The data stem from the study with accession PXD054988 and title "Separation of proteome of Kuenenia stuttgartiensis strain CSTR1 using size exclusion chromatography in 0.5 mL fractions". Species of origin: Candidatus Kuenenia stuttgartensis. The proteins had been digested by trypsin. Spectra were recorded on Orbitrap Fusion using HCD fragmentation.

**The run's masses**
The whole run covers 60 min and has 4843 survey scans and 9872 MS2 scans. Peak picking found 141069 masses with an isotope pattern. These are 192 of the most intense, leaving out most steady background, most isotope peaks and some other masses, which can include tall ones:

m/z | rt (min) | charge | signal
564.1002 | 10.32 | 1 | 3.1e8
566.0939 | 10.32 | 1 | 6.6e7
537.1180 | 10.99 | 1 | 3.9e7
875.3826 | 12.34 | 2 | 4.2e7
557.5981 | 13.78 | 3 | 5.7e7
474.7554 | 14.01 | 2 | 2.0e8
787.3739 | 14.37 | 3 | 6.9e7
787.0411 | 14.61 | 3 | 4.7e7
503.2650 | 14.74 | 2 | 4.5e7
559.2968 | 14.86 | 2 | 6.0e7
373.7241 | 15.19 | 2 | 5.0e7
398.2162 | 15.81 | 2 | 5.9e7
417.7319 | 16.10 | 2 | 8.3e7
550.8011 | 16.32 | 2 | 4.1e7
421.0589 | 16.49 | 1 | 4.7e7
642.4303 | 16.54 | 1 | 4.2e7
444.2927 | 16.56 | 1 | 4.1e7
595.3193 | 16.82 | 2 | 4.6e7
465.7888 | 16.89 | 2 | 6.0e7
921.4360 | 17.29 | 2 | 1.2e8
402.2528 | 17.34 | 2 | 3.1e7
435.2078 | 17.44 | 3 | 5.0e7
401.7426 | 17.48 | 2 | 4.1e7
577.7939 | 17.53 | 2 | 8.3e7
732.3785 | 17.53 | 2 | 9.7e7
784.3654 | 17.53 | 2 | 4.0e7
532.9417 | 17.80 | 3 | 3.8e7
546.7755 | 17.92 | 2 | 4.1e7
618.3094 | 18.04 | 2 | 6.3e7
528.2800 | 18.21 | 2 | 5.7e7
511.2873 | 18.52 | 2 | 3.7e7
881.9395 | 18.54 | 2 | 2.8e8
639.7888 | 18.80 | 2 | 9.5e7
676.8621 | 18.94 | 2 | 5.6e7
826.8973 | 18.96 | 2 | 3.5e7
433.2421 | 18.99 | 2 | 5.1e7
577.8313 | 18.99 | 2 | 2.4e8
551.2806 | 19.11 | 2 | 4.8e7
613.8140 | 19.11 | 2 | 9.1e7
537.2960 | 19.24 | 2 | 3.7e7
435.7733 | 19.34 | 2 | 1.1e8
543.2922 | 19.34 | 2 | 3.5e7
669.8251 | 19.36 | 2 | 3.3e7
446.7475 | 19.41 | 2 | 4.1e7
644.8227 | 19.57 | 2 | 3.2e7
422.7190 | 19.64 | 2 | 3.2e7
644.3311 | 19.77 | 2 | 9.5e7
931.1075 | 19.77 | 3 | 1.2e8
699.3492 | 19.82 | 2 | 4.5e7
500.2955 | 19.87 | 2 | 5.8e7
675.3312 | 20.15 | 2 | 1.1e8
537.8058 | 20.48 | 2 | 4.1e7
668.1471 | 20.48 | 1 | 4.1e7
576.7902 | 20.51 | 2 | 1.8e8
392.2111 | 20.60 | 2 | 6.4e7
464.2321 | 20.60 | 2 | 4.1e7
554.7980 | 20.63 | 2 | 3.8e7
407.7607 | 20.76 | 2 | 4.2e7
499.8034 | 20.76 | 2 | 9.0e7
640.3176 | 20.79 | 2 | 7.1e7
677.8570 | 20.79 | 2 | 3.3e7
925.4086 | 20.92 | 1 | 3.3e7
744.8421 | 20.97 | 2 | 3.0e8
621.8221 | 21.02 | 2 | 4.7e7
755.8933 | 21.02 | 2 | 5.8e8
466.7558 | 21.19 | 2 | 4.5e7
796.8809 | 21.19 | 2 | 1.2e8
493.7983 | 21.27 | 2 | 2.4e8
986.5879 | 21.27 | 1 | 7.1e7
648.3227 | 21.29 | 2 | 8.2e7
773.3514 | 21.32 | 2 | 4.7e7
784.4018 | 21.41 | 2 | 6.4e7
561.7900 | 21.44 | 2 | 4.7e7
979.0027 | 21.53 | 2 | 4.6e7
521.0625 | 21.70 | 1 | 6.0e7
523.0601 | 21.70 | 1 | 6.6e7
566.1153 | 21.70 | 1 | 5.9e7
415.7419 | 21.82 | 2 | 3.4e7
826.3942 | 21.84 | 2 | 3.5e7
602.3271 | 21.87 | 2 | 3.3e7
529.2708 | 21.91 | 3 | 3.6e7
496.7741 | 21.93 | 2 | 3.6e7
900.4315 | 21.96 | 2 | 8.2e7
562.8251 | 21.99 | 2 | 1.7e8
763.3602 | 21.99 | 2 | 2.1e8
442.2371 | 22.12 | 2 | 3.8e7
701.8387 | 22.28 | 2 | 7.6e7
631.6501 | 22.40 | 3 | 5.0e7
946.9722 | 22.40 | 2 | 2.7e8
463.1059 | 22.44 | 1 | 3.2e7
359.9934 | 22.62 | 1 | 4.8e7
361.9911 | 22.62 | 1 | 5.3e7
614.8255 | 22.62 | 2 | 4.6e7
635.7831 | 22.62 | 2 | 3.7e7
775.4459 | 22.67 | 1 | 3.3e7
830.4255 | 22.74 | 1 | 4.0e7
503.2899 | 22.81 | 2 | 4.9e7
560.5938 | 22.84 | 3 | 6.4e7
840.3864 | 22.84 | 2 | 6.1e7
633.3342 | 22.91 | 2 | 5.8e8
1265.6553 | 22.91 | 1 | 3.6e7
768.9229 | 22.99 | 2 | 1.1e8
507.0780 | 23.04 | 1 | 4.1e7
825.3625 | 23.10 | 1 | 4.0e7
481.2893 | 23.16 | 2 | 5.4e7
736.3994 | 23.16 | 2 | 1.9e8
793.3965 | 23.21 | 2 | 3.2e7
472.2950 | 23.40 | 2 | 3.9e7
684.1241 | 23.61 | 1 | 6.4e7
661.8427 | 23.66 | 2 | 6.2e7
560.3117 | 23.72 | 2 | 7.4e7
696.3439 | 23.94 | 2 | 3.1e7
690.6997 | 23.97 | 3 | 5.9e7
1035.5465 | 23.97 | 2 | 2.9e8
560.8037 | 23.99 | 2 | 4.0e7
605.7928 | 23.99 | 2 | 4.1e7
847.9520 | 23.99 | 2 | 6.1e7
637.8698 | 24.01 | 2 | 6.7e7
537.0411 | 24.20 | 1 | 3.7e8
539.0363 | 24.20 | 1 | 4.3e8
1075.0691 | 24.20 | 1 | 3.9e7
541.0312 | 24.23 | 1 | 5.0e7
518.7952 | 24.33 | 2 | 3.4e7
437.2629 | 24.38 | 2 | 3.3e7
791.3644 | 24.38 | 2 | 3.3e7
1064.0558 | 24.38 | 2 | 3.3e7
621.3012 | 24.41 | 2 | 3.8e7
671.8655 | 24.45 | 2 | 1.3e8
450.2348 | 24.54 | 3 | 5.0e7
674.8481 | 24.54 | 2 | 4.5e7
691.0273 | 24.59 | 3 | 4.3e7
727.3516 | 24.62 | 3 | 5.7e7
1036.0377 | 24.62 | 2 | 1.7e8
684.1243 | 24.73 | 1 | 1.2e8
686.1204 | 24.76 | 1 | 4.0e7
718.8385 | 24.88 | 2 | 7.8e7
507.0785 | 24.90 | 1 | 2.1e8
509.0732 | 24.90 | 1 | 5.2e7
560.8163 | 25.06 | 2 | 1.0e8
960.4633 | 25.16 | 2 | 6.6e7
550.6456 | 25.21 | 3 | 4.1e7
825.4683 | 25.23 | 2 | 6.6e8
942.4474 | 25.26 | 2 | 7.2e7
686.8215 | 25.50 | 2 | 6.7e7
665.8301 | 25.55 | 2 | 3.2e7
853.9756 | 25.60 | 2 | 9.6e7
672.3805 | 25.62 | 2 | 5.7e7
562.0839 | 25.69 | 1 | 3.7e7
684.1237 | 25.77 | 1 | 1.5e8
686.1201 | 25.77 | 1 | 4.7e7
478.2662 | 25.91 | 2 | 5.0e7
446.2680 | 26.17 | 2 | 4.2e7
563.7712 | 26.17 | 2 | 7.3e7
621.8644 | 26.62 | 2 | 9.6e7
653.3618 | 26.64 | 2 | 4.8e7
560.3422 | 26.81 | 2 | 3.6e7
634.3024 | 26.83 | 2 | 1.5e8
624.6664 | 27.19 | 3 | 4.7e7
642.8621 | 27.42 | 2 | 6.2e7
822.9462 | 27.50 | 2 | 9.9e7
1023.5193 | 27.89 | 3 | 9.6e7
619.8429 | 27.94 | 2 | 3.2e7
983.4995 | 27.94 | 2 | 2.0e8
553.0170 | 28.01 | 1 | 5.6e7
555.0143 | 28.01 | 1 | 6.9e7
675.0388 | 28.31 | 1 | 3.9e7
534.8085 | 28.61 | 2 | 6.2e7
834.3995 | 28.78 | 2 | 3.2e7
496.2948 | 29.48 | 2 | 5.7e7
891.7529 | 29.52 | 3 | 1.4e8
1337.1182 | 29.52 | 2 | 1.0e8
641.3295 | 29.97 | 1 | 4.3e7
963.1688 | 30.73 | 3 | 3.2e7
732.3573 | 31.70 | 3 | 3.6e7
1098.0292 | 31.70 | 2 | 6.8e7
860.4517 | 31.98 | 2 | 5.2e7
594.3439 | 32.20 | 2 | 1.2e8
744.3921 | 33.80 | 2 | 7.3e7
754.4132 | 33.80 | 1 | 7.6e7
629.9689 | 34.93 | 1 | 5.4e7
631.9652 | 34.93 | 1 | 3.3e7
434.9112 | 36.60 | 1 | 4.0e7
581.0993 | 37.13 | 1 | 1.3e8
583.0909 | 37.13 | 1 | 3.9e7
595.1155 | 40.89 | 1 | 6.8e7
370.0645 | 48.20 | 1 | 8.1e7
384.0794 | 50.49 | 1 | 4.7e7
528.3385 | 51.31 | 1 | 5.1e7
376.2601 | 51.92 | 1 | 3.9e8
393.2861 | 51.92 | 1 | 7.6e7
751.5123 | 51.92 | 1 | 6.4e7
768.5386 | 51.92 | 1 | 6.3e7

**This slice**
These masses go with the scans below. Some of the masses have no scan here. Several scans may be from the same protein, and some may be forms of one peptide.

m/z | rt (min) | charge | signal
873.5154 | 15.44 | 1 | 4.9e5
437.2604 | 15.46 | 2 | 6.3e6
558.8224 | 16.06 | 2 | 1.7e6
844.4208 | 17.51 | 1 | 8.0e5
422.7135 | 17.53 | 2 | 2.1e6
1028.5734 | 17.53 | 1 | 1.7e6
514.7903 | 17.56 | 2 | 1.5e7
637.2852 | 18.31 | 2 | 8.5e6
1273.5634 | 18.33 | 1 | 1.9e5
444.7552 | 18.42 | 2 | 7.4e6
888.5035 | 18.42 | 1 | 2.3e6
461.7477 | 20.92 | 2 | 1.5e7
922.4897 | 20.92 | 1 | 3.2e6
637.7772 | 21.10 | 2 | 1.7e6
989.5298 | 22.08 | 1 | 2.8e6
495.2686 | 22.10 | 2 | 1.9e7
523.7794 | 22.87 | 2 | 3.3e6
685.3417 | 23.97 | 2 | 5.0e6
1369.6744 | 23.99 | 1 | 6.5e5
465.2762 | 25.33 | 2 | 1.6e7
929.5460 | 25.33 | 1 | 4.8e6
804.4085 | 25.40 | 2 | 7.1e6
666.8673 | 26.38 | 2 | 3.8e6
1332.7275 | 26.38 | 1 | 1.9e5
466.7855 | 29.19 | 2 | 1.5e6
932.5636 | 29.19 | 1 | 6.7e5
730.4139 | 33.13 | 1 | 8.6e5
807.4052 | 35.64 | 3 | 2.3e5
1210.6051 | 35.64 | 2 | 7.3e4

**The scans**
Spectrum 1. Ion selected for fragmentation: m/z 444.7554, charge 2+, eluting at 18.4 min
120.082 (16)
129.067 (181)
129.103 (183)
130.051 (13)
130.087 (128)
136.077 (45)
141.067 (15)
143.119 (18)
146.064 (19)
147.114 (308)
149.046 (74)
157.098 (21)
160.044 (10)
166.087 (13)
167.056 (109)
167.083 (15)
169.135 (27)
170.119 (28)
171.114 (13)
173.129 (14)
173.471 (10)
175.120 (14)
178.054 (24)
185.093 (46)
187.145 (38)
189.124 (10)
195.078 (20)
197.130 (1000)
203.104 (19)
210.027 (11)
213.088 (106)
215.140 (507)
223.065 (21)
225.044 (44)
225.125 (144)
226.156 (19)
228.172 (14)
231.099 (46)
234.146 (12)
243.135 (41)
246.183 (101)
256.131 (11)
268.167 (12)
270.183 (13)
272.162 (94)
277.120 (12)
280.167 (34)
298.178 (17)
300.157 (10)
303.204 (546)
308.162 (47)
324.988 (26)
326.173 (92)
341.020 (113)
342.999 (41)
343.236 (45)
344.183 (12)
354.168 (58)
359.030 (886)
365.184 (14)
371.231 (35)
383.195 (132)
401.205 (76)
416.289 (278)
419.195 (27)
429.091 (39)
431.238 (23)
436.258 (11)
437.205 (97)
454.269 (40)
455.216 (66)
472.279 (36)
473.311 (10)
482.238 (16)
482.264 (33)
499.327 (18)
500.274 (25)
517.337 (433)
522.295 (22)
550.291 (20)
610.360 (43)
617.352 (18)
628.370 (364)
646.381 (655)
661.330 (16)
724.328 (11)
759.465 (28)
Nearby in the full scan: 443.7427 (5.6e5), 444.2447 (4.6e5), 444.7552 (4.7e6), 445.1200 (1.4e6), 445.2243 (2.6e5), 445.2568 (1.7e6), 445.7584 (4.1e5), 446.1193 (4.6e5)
Interpretation: EIETLGVK - 99%
Peak labels:
646.381,y6
303.204,y3
215.140,a2
517.337,y5
628.370,y6-H2O
147.114,y1
416.289,y4
129.103,y1-H2O
225.125,b2-H2O
130.087,y1-NH3
213.088,int(ET-H2O)
246.183,y2
272.162,int(TLG)
401.205,int(ETLG)
455.216,b4-H2O
354.168,b3-H2O
231.099,int(ET)
243.135,b2
371.231,y7-H2O++
759.465,y7
157.098,int(GV)
203.104,int(ET-CO)
499.327,y5-H2O
143.119,int(LG-CO)
228.172,y2-H2O
270.183,int(LGV)
171.114,int(LG)
344.183,a3

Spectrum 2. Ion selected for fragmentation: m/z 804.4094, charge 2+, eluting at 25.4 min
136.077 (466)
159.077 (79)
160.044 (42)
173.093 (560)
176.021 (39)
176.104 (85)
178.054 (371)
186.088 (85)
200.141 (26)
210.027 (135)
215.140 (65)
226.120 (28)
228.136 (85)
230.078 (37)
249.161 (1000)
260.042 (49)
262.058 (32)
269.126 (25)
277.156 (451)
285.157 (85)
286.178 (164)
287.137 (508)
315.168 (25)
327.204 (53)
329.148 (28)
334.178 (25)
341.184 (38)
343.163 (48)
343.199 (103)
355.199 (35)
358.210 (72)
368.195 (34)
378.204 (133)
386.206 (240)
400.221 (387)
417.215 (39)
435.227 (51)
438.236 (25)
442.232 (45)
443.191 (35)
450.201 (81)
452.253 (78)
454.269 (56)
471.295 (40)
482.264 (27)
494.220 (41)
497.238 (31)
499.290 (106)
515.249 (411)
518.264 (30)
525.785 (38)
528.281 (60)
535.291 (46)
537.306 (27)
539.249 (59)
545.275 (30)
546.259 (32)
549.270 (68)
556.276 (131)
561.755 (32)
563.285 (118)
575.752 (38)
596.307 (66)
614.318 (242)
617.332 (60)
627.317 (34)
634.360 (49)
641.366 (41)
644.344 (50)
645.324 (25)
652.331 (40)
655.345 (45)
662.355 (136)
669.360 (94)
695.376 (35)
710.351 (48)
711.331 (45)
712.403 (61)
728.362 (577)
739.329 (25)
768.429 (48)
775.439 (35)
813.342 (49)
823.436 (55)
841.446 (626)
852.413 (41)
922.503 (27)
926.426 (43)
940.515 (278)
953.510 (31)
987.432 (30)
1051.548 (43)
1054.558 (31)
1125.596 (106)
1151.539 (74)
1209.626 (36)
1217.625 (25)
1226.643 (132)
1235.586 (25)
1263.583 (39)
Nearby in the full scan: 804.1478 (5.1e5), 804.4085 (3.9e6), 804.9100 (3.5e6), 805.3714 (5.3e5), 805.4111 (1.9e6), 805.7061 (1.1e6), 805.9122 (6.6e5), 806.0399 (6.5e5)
Interpretation: unidentified

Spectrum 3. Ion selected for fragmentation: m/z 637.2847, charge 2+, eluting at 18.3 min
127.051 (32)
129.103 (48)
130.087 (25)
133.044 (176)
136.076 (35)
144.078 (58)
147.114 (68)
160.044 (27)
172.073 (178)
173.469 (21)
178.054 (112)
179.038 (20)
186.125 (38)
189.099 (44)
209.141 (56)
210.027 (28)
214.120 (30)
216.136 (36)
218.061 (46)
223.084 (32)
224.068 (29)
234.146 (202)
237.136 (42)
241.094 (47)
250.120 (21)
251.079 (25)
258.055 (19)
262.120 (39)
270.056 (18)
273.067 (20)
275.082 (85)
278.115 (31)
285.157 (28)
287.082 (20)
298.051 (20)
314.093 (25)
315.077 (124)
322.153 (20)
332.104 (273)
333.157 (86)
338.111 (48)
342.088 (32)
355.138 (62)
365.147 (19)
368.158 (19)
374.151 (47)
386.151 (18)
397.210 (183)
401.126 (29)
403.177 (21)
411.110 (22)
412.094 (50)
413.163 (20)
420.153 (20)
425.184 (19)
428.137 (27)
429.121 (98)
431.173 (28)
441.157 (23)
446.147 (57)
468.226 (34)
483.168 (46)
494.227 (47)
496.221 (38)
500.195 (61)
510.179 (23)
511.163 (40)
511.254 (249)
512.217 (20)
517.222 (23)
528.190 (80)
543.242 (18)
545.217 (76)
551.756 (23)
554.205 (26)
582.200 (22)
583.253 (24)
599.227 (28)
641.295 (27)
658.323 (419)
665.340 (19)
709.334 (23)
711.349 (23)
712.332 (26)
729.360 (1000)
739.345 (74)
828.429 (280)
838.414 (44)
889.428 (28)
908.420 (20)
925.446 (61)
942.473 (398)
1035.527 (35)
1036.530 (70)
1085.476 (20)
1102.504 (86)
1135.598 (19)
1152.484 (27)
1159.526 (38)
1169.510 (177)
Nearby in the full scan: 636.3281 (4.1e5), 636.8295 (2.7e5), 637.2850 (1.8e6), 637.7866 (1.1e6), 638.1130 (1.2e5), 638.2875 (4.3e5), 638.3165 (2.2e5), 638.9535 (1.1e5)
Interpretation: NGC[Carbamidomethyl]NVAFNYSK - 99%
Peak labels:
729.360,y6
658.323,y5
942.473,y8
828.429,y7
332.104,b3
511.254,y4
234.146,y2
397.210,y3
172.073,b2
133.044,immonium C(cam)
315.077,b3-NH3
429.121,b4-NH3
333.157,int(AFN)
1102.504,y9
275.082,int(C[Carbamidomethyl]N)
528.190,b5-NH3
545.217,b5
147.114,y1
925.446,y8-NH3
144.078,a2
446.147,b4
129.103,y1-H2O
494.227,y4-NH3
374.151,int(C[Carbamidomethyl]NV)
218.061,int(GC[Carbamidomethyl])
262.120,int(FN)
496.221,int(AFNY)
1159.526,y10
186.125,int(NV-CO)
216.136,y2-H2O
136.076,immonium Y
278.115,int(NY)
214.120,int(NV)
431.173,int(GC[Carbamidomethyl]NV)
285.157,int(NVA)
599.227,b6-NH3
428.137,b4-H2O
641.295,y5-NH3
712.332,y6-NH3
130.087,y1-NH3
314.093,b3-H2O
551.756,y9++
711.349,y6-H2O
517.222,a5
250.120,int(NY-CO)
512.217,int(FNYS)
1085.476,y9-NH3
365.147,int(NYS)
425.184,int(FNY)
543.242,y9-NH3++

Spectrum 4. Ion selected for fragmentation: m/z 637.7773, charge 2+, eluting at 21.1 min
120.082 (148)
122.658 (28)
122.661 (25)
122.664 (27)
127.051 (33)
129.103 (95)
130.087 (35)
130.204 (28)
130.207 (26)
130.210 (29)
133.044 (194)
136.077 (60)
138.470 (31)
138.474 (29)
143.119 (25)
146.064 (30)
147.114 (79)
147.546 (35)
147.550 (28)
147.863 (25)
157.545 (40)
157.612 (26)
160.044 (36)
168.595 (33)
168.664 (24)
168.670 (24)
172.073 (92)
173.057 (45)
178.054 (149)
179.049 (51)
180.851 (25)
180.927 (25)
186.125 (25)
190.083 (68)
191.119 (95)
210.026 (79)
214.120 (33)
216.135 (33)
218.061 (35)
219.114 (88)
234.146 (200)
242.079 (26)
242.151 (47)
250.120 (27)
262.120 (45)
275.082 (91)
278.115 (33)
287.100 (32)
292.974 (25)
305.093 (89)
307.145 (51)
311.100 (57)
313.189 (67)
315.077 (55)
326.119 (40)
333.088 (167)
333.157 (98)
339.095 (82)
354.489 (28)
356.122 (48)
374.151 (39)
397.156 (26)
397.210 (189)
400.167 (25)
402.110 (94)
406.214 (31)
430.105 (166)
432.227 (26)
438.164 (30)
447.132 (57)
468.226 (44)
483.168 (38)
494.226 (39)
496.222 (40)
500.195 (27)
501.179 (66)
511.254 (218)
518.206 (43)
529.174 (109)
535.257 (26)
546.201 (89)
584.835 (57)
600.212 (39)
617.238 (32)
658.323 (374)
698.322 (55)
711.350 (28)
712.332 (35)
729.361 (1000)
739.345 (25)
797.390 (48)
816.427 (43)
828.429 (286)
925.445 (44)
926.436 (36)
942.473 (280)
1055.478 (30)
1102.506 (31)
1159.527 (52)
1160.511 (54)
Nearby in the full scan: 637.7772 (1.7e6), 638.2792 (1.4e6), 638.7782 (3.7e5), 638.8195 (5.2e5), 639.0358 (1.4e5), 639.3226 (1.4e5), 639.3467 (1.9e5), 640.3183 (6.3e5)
Relative to scan 3, the neutral mass is about 0.99 Da heavier. Recurring here: that scan's y3, y4, y5, y6, y7, y8, y9 and y10. Shifted by that mass: scan 3's b2 to 173.057, b3 to 333.088, b4 to 447.132, b5 to 546.201.
Interpretation: N[Deamidated]GC[Carbamidomethyl]NVAFNYSK - 98%
Peak labels:
729.361,y6
658.323,y5
828.429,y7
942.473,y8
511.254,y4
234.146,y2
133.044,immonium C(cam)
397.210,y3
333.088,b3
430.105,b4-NH3
120.082,immonium F
529.174,b5-NH3
333.157,int(AFN)
191.119,int(AF-CO)
129.103,y1-H2O
275.082,int(C[Carbamidomethyl]N)
305.093,a3
546.201,b5
219.114,int(AF)
147.114,y1
136.077,immonium Y
447.132,b4
315.077,b3-H2O
1159.527,y10
173.057,b2
262.120,int(FN)
925.445,y8-NH3
518.206,a5
496.222,int(AFNY)
374.151,int(C[Carbamidomethyl]NV)
600.212,b6-NH3
494.226,y4-NH3
130.087,y1-NH3
712.332,y6-NH3
218.061,int(GC[Carbamidomethyl])
278.115,int(NY)
214.120,int(NV)
216.135,y2-H2O
617.238,b6
1102.506,y9
711.350,y6-H2O
250.120,int(NY-CO)
432.227,int(NVAF)
186.125,int(NV-CO)

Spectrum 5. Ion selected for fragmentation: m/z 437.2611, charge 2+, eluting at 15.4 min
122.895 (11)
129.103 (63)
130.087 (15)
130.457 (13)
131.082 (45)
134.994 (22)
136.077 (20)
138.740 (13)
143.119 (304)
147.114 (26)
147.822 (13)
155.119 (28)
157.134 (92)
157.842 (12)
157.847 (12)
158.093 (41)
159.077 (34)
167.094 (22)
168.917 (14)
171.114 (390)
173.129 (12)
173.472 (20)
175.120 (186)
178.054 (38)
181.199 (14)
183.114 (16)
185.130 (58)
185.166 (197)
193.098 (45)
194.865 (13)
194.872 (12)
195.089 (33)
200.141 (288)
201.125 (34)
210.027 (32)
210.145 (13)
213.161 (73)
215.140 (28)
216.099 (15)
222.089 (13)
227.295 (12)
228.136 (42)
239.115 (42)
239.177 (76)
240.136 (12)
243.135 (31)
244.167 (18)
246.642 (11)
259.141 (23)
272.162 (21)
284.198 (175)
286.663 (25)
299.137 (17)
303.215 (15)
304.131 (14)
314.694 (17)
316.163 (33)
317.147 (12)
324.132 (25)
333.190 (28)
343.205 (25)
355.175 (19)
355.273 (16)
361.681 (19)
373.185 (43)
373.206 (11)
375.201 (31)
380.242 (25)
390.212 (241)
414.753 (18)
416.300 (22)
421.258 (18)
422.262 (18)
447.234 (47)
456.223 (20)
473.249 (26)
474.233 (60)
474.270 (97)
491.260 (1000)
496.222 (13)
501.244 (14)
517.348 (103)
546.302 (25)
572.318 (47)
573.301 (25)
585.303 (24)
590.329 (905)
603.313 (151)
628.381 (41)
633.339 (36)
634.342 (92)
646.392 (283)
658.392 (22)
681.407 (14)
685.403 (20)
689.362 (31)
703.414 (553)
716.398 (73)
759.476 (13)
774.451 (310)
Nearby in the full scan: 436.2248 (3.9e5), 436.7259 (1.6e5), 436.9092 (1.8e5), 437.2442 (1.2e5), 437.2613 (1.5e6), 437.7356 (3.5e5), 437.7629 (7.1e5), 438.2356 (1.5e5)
Interpretation: VAIVTGGTR - 99%
Peak labels:
491.260,y5
590.329,y6
703.414,y7
171.114,b2
774.451,y8
143.119,a2
390.212,y4
185.166,int(IV-CO)
175.120,y1
284.198,b3
157.134,int(AI-CO)
213.161,int(IV)
474.233,y5-NH3
185.130,int(AI)
572.318,y6-H2O
131.082,int(TG-CO)
373.185,y4-NH3
158.093,y1-NH3
159.077,int(TG)
201.125,int(VT)
316.163,y3-NH3
333.190,y3
473.249,y5-H2O
343.205,y7-H2O++
286.663,y6-H2O++
573.301,y6-NH3
259.141,y2-NH3
685.403,y7-H2O
183.114,int(VT-H2O)
216.099,int(TGG)
317.147,int(TGGT)
173.129,int(VT-CO)

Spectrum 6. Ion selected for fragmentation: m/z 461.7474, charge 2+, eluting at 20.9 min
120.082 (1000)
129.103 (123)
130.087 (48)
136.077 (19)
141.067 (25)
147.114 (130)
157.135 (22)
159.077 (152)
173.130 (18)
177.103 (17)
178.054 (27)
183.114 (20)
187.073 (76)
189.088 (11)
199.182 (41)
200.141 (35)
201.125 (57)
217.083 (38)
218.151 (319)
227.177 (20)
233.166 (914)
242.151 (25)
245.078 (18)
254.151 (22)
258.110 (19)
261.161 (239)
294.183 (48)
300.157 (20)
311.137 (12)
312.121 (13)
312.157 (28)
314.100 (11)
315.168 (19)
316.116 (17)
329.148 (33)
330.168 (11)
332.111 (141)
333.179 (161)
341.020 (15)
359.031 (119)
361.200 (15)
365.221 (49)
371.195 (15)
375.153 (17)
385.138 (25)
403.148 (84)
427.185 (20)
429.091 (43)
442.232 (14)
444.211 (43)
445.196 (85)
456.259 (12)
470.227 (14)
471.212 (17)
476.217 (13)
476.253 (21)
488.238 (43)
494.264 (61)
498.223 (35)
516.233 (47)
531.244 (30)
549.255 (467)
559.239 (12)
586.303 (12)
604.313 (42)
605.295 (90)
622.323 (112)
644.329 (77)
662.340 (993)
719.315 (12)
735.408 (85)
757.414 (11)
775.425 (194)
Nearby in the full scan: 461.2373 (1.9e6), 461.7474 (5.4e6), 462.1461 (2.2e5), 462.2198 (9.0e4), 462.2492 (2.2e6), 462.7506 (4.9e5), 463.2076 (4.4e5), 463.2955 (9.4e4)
Interpretation: FLLSEDAK - 99%
Peak labels:
120.082,immonium F
662.340,y6
233.166,a2
549.255,y5
218.151,y2
261.161,b2
775.425,y7
333.179,y3
159.077,int(DA-CO)
332.111,int(SED)
147.114,y1
129.103,y1-H2O
445.196,y4-NH3
403.148,int(SEDA)
644.329,y6-H2O
187.073,int(DA)
201.125,y2-NH3
130.087,y1-NH3
444.211,y4-H2O
199.182,int(LL-CO)
217.083,int(SE)
200.141,y2-H2O
531.244,y5-H2O
312.157,int(LSE-H2O)
227.177,int(LL)
315.168,y3-H2O
245.078,int(ED)
316.116,int(EDA)
330.168,int(LSE)
314.100,int(SED-H2O)
757.414,y7-H2O
189.088,int(SE-CO)

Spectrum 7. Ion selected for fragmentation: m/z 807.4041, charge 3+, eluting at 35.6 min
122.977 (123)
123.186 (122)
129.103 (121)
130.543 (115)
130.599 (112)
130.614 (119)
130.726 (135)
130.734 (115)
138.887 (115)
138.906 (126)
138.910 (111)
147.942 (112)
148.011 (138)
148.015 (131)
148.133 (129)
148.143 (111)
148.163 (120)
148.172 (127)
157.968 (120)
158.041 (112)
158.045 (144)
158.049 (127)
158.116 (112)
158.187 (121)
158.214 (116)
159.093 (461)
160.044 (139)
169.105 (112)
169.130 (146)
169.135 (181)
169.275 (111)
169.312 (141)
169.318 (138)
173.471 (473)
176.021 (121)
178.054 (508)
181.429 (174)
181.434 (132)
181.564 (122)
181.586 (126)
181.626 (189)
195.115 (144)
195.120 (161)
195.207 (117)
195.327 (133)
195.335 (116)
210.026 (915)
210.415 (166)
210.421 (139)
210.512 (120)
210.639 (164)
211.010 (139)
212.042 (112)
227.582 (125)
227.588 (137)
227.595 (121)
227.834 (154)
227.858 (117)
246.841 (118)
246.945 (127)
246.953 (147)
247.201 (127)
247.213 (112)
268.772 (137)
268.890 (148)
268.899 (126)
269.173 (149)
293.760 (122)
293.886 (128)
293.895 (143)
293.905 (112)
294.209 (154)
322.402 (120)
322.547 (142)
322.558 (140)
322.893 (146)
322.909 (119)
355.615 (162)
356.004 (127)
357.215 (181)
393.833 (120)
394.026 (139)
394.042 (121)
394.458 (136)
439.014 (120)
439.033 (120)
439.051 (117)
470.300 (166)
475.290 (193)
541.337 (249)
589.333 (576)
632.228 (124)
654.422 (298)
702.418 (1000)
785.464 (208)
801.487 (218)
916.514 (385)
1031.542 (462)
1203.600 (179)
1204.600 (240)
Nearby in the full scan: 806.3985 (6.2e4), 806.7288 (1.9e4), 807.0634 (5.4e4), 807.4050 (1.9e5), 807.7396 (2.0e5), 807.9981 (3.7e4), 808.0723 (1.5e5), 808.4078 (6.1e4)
Interpretation: DKLLALMSESDWDDVINTNLK - 99%
Peak labels:
702.418,y6
589.333,y5
1031.542,y9
159.093,immonium W
916.514,y8
654.422,b6
541.337,b5
1204.600,b11 isotope
801.487,y7
785.464,b7
475.290,y4
357.215,b3
1203.600,b11
470.300,b4
129.103,y1-H2O

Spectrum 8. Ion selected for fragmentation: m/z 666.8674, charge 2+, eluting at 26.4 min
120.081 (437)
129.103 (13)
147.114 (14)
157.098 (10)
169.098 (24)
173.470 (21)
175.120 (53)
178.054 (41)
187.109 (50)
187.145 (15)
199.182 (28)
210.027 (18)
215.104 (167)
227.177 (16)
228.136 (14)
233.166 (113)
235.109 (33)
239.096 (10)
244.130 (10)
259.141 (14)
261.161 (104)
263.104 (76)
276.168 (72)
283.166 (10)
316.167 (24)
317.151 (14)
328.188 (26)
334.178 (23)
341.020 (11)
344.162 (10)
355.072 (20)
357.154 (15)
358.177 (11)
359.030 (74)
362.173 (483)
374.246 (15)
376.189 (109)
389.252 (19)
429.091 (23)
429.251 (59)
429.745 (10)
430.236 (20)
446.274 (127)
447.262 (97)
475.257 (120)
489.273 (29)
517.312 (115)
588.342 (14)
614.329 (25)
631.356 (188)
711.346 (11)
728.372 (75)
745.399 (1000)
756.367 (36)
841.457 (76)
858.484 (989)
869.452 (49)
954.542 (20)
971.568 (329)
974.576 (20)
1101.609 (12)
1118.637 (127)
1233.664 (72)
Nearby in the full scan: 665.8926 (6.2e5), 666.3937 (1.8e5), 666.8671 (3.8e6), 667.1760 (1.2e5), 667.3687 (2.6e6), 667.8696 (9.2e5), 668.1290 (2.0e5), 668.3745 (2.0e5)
Interpretation: VDFLINNAGITR - 99%
Peak labels:
745.399,y7
858.484,y8
362.173,b3
120.081,immonium F
971.568,y9
631.356,y6
215.104,b2
1118.637,y10
446.274,y4
475.257,b4
517.312,y5
233.166,int(FL-CO)
376.189,int(DFL)
261.161,int(FL)
447.262,a4
841.457,y8-NH3
263.104,int(DF)
728.372,y7-NH3
1233.664,y11
276.168,y2
429.251,y4-NH3
175.120,y1
187.109,a2
869.452,b8-H2O
235.109,int(DF-CO)
489.273,int(DFLI)
199.182,int(LI-CO)
614.329,y6-NH3
334.178,a3
954.542,y9-NH3
389.252,y3
227.177,int(LI)
357.154,int(NNAG)
374.246,int(FLI)
259.141,y2-NH3
228.136,int(IN)
588.342,b5
1101.609,y10-NH3
344.162,b3-H2O
429.745,y8++

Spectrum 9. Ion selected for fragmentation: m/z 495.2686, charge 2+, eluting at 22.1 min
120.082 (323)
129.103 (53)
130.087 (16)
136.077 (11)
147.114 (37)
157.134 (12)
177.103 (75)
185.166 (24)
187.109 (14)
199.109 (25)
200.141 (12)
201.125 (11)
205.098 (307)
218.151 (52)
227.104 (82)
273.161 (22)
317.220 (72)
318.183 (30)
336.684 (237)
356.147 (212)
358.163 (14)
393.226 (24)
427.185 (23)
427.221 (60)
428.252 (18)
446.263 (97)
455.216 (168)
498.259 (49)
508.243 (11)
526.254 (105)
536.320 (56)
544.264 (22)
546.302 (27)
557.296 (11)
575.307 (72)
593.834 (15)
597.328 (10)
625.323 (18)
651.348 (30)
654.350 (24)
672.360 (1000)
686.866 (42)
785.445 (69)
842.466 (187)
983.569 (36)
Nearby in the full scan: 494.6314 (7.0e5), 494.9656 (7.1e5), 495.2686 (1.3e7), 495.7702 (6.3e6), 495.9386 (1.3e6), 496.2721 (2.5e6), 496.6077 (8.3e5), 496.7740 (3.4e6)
Interpretation: FGLPEEVAK - 99%
Peak labels:
672.360,y6
120.082,immonium F
205.098,b2
336.684,y6++
356.147,int(PEE)
842.466,y8
455.216,int(PEEV)
526.254,int(PEEVA)
446.263,y4
227.104,int(PE)
177.103,a2
317.220,y3
575.307,y5
785.445,y7
129.103,y1-H2O
218.151,y2
147.114,y1
318.183,b3
199.109,int(PE-CO)
393.226,y7++
654.350,y6-H2O
428.252,y4-H2O
130.087,y1-NH3
358.163,int(EEV)
200.141,y2-H2O
557.296,y5-H2O
201.125,y2-NH3

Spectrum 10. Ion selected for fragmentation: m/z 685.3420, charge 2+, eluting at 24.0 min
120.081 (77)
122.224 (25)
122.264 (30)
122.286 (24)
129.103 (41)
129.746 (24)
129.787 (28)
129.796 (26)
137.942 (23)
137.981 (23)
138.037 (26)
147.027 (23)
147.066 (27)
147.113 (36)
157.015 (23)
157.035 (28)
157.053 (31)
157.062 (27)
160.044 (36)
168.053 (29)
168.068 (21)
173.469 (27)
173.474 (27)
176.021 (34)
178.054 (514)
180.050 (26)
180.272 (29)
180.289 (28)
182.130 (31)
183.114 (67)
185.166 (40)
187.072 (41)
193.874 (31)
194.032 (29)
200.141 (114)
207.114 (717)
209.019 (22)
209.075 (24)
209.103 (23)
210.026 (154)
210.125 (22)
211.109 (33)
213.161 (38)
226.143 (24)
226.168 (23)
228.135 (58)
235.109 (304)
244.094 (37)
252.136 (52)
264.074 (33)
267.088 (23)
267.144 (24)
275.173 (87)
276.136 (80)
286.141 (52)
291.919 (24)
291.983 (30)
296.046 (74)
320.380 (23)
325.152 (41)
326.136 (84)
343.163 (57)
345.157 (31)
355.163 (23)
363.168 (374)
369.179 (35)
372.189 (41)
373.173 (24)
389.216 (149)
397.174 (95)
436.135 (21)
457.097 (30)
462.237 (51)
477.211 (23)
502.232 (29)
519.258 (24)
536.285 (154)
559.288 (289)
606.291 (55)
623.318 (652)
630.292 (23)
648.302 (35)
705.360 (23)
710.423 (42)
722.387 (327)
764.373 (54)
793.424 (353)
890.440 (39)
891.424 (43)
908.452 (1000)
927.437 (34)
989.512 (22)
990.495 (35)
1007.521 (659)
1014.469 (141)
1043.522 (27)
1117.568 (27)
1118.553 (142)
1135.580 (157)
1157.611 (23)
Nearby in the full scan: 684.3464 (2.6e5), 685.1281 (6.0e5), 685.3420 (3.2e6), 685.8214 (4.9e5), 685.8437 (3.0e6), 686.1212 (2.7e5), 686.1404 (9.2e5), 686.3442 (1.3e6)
Interpretation: SFQVDAVSFNGAK - 99%
Peak labels:
908.452,y9
207.114,a2
1007.521,y10
623.318,y6
363.168,b3
793.424,y8
722.387,y7
235.109,b2
559.288,y11-H2O++
1135.580,y11
536.285,y5
389.216,y4
1118.553,y11-NH3
200.141,y2-H2O
275.173,y3
276.136,int(FQ)
120.081,immonium F
228.135,int(QV)
343.163,int(QVD)
606.291,y6-NH3
286.141,int(VDA)
462.237,b4
891.424,y9-NH3
372.189,y4-NH3
187.072,int(DA)
129.103,y1-H2O
890.440,y9-H2O
147.113,y1
990.495,y10-NH3
648.302,b6
345.157,b3-H2O
1117.568,y11-H2O
519.258,y5-NH3
373.173,int(DAVS)
705.360,y7-NH3
630.292,b6-H2O
989.512,y10-H2O

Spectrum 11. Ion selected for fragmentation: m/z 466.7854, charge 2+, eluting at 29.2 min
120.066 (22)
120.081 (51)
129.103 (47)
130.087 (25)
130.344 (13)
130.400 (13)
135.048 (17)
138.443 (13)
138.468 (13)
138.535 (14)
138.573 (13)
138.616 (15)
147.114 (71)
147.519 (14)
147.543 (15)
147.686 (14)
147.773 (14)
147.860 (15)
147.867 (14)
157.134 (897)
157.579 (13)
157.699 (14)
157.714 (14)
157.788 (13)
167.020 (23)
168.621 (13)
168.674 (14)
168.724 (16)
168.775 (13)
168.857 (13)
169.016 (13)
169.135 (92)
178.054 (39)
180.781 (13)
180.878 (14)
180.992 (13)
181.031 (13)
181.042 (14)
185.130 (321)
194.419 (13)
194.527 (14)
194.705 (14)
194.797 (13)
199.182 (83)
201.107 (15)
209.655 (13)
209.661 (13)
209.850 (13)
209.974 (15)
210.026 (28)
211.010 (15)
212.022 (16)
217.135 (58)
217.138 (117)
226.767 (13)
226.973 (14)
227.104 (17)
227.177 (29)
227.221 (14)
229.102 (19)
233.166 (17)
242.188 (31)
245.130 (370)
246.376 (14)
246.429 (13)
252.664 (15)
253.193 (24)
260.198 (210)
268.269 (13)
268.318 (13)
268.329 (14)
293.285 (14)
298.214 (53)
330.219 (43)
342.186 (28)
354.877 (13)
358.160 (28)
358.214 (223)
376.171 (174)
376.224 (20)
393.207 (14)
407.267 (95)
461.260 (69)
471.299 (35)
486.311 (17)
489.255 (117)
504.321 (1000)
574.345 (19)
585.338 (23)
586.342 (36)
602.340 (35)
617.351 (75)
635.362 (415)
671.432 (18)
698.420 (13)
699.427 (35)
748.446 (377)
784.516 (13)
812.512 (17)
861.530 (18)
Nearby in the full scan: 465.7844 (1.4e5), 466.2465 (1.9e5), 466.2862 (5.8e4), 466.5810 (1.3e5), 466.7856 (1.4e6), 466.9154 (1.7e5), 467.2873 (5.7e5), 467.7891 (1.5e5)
Interpretation: ALIMPFIK - 99%
Peak labels:
504.321,y4
157.134,a2
635.362,y5
748.446,y6
245.130,int(PF)
185.130,b2
358.214,int(PFI)
260.198,y2
376.171,int(MPF)
489.255,int(IMPF)
407.267,y3
199.182,int(LI-CO)
147.114,y1
217.135,int(PF-CO)
298.214,b3
120.081,immonium F
129.103,y1-H2O
242.188,y2-H2O
227.177,int(LI)
342.186,int(IMP)
130.087,y1-NH3
229.102,int(MP)
861.530,y7
486.311,y4-H2O
201.107,int(MP-CO)
252.664,y4++

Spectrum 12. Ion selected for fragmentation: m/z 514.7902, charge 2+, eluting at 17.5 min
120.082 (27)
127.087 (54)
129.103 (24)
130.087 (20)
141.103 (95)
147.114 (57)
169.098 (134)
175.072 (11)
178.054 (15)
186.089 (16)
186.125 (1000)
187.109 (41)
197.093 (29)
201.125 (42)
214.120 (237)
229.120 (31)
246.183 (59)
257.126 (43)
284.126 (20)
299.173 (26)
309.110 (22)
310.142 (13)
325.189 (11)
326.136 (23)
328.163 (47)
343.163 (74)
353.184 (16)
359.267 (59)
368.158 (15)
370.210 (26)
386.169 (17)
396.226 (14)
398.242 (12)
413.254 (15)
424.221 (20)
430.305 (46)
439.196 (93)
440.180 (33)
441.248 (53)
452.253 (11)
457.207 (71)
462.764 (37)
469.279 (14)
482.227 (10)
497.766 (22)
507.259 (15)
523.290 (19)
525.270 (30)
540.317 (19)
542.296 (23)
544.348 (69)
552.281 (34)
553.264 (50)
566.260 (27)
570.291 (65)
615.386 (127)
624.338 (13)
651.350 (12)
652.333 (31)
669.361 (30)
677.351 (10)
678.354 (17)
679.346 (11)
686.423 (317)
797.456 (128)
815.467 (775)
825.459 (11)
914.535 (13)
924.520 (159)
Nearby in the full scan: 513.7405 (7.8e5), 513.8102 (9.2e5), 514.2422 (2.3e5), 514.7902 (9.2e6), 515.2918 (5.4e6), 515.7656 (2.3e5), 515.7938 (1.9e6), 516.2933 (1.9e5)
Interpretation: NVEAANALVK - 99%
Peak labels:
186.125,a2
815.467,y8
686.423,y7
214.120,b2
797.456,y8-H2O
615.386,y6
343.163,b3
544.348,y5
359.267,y3
246.183,y2
147.114,y1
328.163,int(AANA)
430.305,y4
257.126,int(AAN)
201.125,int(VE-CO)
229.120,int(VE)
197.093,b2-NH3
299.173,int(NAL)
370.210,int(ANAL)
129.103,y1-H2O
326.136,b3-NH3
130.087,y1-NH3
386.169,int(EAAN)
186.089,int(AN)
914.535,y9
398.242,int(NALV)

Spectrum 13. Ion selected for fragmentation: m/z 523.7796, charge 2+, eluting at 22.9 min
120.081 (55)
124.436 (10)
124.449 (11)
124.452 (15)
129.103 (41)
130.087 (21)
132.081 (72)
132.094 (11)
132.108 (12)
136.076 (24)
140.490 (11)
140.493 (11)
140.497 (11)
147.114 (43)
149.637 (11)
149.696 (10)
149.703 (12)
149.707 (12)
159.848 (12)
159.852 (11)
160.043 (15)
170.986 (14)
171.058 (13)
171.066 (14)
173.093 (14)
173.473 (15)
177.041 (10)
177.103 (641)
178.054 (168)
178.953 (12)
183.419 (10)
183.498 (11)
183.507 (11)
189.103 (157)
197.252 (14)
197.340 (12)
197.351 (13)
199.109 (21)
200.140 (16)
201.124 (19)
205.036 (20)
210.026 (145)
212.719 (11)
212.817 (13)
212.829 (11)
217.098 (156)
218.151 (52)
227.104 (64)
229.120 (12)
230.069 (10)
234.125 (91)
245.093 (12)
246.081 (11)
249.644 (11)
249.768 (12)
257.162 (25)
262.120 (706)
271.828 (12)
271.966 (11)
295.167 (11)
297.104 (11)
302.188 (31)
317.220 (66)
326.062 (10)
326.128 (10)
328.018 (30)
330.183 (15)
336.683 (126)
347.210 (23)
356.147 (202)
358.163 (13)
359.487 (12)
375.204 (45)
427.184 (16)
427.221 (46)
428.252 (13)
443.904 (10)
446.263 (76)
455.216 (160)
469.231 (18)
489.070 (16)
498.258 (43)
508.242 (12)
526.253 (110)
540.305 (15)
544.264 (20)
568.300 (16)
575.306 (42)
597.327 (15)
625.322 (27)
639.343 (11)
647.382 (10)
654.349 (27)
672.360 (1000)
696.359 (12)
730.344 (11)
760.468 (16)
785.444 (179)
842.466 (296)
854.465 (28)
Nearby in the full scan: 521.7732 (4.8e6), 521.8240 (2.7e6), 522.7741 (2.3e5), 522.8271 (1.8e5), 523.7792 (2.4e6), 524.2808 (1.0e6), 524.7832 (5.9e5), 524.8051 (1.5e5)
Relative to scan 9, this peptide measures about 57.02 Da heavier. Shared peaks include scan 9's y2, y3, y4, y5, y6, y6++, y7 and y8. Moved by the same mass: that scan's b2 to 262.120, b3 to 375.204.
Interpretation: [Carbamidomethyl]-FGLPEEVAK - 85%
Peak labels:
672.360,y6
262.120,b2
177.103,a1
842.466,y8
356.147,int(PEE)
785.444,y7
455.216,int(PEEV)
336.683,y6++
526.253,int(PEEVA)
234.125,a2
446.263,y4
317.220,y3
227.104,int(PE)
120.081,immonium F
218.151,y2
375.204,b3
147.114,y1
575.306,y5
129.103,y1-H2O
654.349,y6-H2O
347.210,a3
130.087,y1-NH3
199.109,int(PE-CO)
201.124,y2-NH3
469.231,int(LPEE)
200.140,y2-H2O
428.252,y4-H2O
358.163,int(EEV)
229.120,int(EV)
730.344,b6

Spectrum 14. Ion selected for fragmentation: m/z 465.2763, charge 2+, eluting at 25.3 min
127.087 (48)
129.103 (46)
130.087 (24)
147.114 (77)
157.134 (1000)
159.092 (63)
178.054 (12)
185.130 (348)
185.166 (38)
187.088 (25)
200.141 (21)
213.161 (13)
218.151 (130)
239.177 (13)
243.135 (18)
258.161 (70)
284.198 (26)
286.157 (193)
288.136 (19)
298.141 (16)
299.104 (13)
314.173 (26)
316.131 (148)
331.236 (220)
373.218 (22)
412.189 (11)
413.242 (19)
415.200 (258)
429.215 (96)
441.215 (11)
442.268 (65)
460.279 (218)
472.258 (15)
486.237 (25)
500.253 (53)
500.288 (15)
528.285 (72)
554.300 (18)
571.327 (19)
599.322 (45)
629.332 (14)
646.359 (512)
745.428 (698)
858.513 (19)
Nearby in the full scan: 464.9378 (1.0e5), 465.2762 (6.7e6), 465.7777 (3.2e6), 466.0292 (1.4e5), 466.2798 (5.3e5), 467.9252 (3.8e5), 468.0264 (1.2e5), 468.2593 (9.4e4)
Interpretation: AIVWELAK - 99%
Peak labels:
157.134,a2
745.428,y6
646.359,y5
185.130,b2
415.200,int(VWE)
331.236,y3
460.279,y4
286.157,int(VW)
316.131,int(WE)
218.151,y2
429.215,int(WEL)
147.114,y1
528.285,int(IVWE)
258.161,int(VW-CO)
442.268,y4-H2O
159.092,immonium W
500.253,int(WELA)
129.103,y1-H2O
599.322,b5
185.166,int(IV-CO)
314.173,int(ELA)
284.198,b3
130.087,y1-NH3
373.218,y6++
200.141,y2-H2O
288.136,int(WE-CO)
571.327,a5
858.513,y7
243.135,int(EL)
629.332,y5-NH3
213.161,int(IV)

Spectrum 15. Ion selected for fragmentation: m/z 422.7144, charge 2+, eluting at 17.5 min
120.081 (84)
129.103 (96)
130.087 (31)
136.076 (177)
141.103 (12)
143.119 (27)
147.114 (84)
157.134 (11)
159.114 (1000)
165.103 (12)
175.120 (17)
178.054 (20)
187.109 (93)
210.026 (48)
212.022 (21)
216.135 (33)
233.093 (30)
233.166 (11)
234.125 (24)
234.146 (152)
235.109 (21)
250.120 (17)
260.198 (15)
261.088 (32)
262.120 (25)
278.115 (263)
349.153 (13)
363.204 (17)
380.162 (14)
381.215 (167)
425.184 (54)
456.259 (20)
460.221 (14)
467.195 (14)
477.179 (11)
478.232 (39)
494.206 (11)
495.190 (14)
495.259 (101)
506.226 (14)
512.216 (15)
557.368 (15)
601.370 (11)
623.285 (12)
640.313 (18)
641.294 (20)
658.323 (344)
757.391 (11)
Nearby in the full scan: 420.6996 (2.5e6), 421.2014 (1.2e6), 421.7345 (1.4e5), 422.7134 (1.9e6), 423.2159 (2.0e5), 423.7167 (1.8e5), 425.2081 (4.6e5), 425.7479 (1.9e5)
Interpretation: SVYNFSK - 98%
Peak labels:
159.114,a2
658.323,y5
278.115,int(YN)
136.076,immonium Y
381.215,y3
234.146,y2
495.259,y4
129.103,y1-H2O
187.109,b2
120.081,immonium F
147.114,y1
425.184,int(YNF)
478.232,y4-NH3
216.135,y2-H2O
130.087,y1-NH3
262.120,int(NF)
234.125,int(NF-CO)
235.109,int(FS)
641.294,y5-NH3
640.313,y5-H2O
363.204,y3-H2O
250.120,int(YN-CO)
512.216,int(YNFS)
349.153,int(NFS)
757.391,y6

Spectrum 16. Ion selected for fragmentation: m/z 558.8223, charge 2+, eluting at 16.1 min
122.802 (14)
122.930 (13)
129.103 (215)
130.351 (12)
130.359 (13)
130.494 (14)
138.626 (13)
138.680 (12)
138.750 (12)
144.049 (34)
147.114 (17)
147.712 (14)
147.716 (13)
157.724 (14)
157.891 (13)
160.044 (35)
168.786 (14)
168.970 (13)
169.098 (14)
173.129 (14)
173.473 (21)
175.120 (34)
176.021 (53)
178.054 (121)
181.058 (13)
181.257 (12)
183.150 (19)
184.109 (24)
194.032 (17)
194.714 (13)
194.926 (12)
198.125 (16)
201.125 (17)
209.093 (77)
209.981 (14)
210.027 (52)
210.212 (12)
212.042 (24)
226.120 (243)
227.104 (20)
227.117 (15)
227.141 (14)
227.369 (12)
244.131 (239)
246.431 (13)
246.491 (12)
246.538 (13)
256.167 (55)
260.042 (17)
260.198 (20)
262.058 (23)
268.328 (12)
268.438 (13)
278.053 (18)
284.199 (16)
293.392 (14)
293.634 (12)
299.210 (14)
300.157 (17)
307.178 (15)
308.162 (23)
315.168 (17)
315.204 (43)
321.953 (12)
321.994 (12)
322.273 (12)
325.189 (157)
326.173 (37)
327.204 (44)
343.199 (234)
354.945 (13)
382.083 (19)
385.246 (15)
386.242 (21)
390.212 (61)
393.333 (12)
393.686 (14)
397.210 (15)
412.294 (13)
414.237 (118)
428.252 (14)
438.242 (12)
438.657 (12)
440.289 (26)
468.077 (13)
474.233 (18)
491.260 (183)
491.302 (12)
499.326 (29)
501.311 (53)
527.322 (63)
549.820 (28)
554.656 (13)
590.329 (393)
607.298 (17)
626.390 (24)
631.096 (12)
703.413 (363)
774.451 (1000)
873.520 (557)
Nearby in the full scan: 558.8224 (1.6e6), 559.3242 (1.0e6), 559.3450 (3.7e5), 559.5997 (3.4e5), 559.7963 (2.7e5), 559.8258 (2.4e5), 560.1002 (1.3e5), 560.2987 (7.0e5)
Compared with scan 5, the neutral mass is about 243.12 Da heavier. Recurring here: that scan's y1, y4, y5, y6, y7 and y8. Shifted by that mass: that scan's b2 to 414.237 (b4 here), b3 to 527.322 (b5 here).
Interpretation: DKVAIVTGGTR - 99%
Peak labels:
774.451,y8
873.520,y9
590.329,y6
703.413,y7
226.120,b2-H2O
244.131,b2
343.199,b3
491.260,y5
325.189,b3-H2O
414.237,b4
527.322,b5
390.212,y4
501.311,y10++
315.204,a3
326.173,b3-NH3
175.120,y1
499.326,a5
549.820,precursor-H2O++
626.390,b6
386.242,a4
227.104,b2-NH3
474.233,y5-NH3
201.125,int(VT)
315.168,int(VTGG)
284.199,int(VAI)
397.210,b4-NH3
385.246,int(AIVT)
173.129,int(VT-CO)
299.210,int(KVA)
412.294,int(KVAI)

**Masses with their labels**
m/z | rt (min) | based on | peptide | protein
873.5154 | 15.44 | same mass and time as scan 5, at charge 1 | VAIVTGGTR | fabG
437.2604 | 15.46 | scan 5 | VAIVTGGTR | fabG
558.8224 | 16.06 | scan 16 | DKVAIVTGGTR | fabG
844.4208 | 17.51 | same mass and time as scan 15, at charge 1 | SVYNFSK | fabG
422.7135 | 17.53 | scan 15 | SVYNFSK | fabG
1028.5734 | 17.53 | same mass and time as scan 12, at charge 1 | NVEAANALVK | fabG
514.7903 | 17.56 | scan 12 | NVEAANALVK | fabG
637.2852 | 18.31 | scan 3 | NGC[Carbamidomethyl]NVAFNYSK | fabG
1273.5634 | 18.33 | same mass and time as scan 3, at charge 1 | NGC[Carbamidomethyl]NVAFNYSK | fabG
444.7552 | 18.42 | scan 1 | EIETLGVK | fabG
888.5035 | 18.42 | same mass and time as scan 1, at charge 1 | EIETLGVK | fabG
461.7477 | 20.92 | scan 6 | FLLSEDAK | fabG
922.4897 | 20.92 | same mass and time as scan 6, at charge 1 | FLLSEDAK | fabG
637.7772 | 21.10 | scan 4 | N[Deamidated]GC[Carbamidomethyl]NVAFNYSK | fabG
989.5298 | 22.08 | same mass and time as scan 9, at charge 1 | FGLPEEVAK | fabG
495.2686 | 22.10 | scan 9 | FGLPEEVAK | fabG
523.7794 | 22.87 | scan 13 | [Carbamidomethyl]-FGLPEEVAK | fabG
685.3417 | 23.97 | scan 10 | SFQVDAVSFNGAK | fabG
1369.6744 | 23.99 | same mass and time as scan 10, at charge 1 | SFQVDAVSFNGAK | fabG
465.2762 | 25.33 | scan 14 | AIVWELAK | fabG
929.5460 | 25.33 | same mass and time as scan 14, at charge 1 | AIVWELAK | fabG
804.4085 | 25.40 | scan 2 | unknown | -
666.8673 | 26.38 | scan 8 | VDFLINNAGITR | fabG
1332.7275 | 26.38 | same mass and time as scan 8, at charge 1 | VDFLINNAGITR | fabG
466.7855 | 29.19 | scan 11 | ALIMPFIK | fabG
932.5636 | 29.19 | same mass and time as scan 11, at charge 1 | ALIMPFIK | fabG
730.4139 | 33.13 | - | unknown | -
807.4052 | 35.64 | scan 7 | DKLLALMSESDWDDVINTNLK | fabG
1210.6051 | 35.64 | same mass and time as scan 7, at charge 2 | DKLLALMSESDWDDVINTNLK | fabG

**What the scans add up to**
- Scans 1, 3, 4, 5, 6, 7, 8, 9, 10, 11, 12, 13, 14, 15 and 16: 13 peptides of 3-oxoacyl-[acyl-carrier-protein] reductase (fabG, Q1Q325, Kuenenia stuttgartiensis). These scans cover residues 5-15, 20-56, 59-71, 84-131, 213-221 and 225-232 of its 247 residues.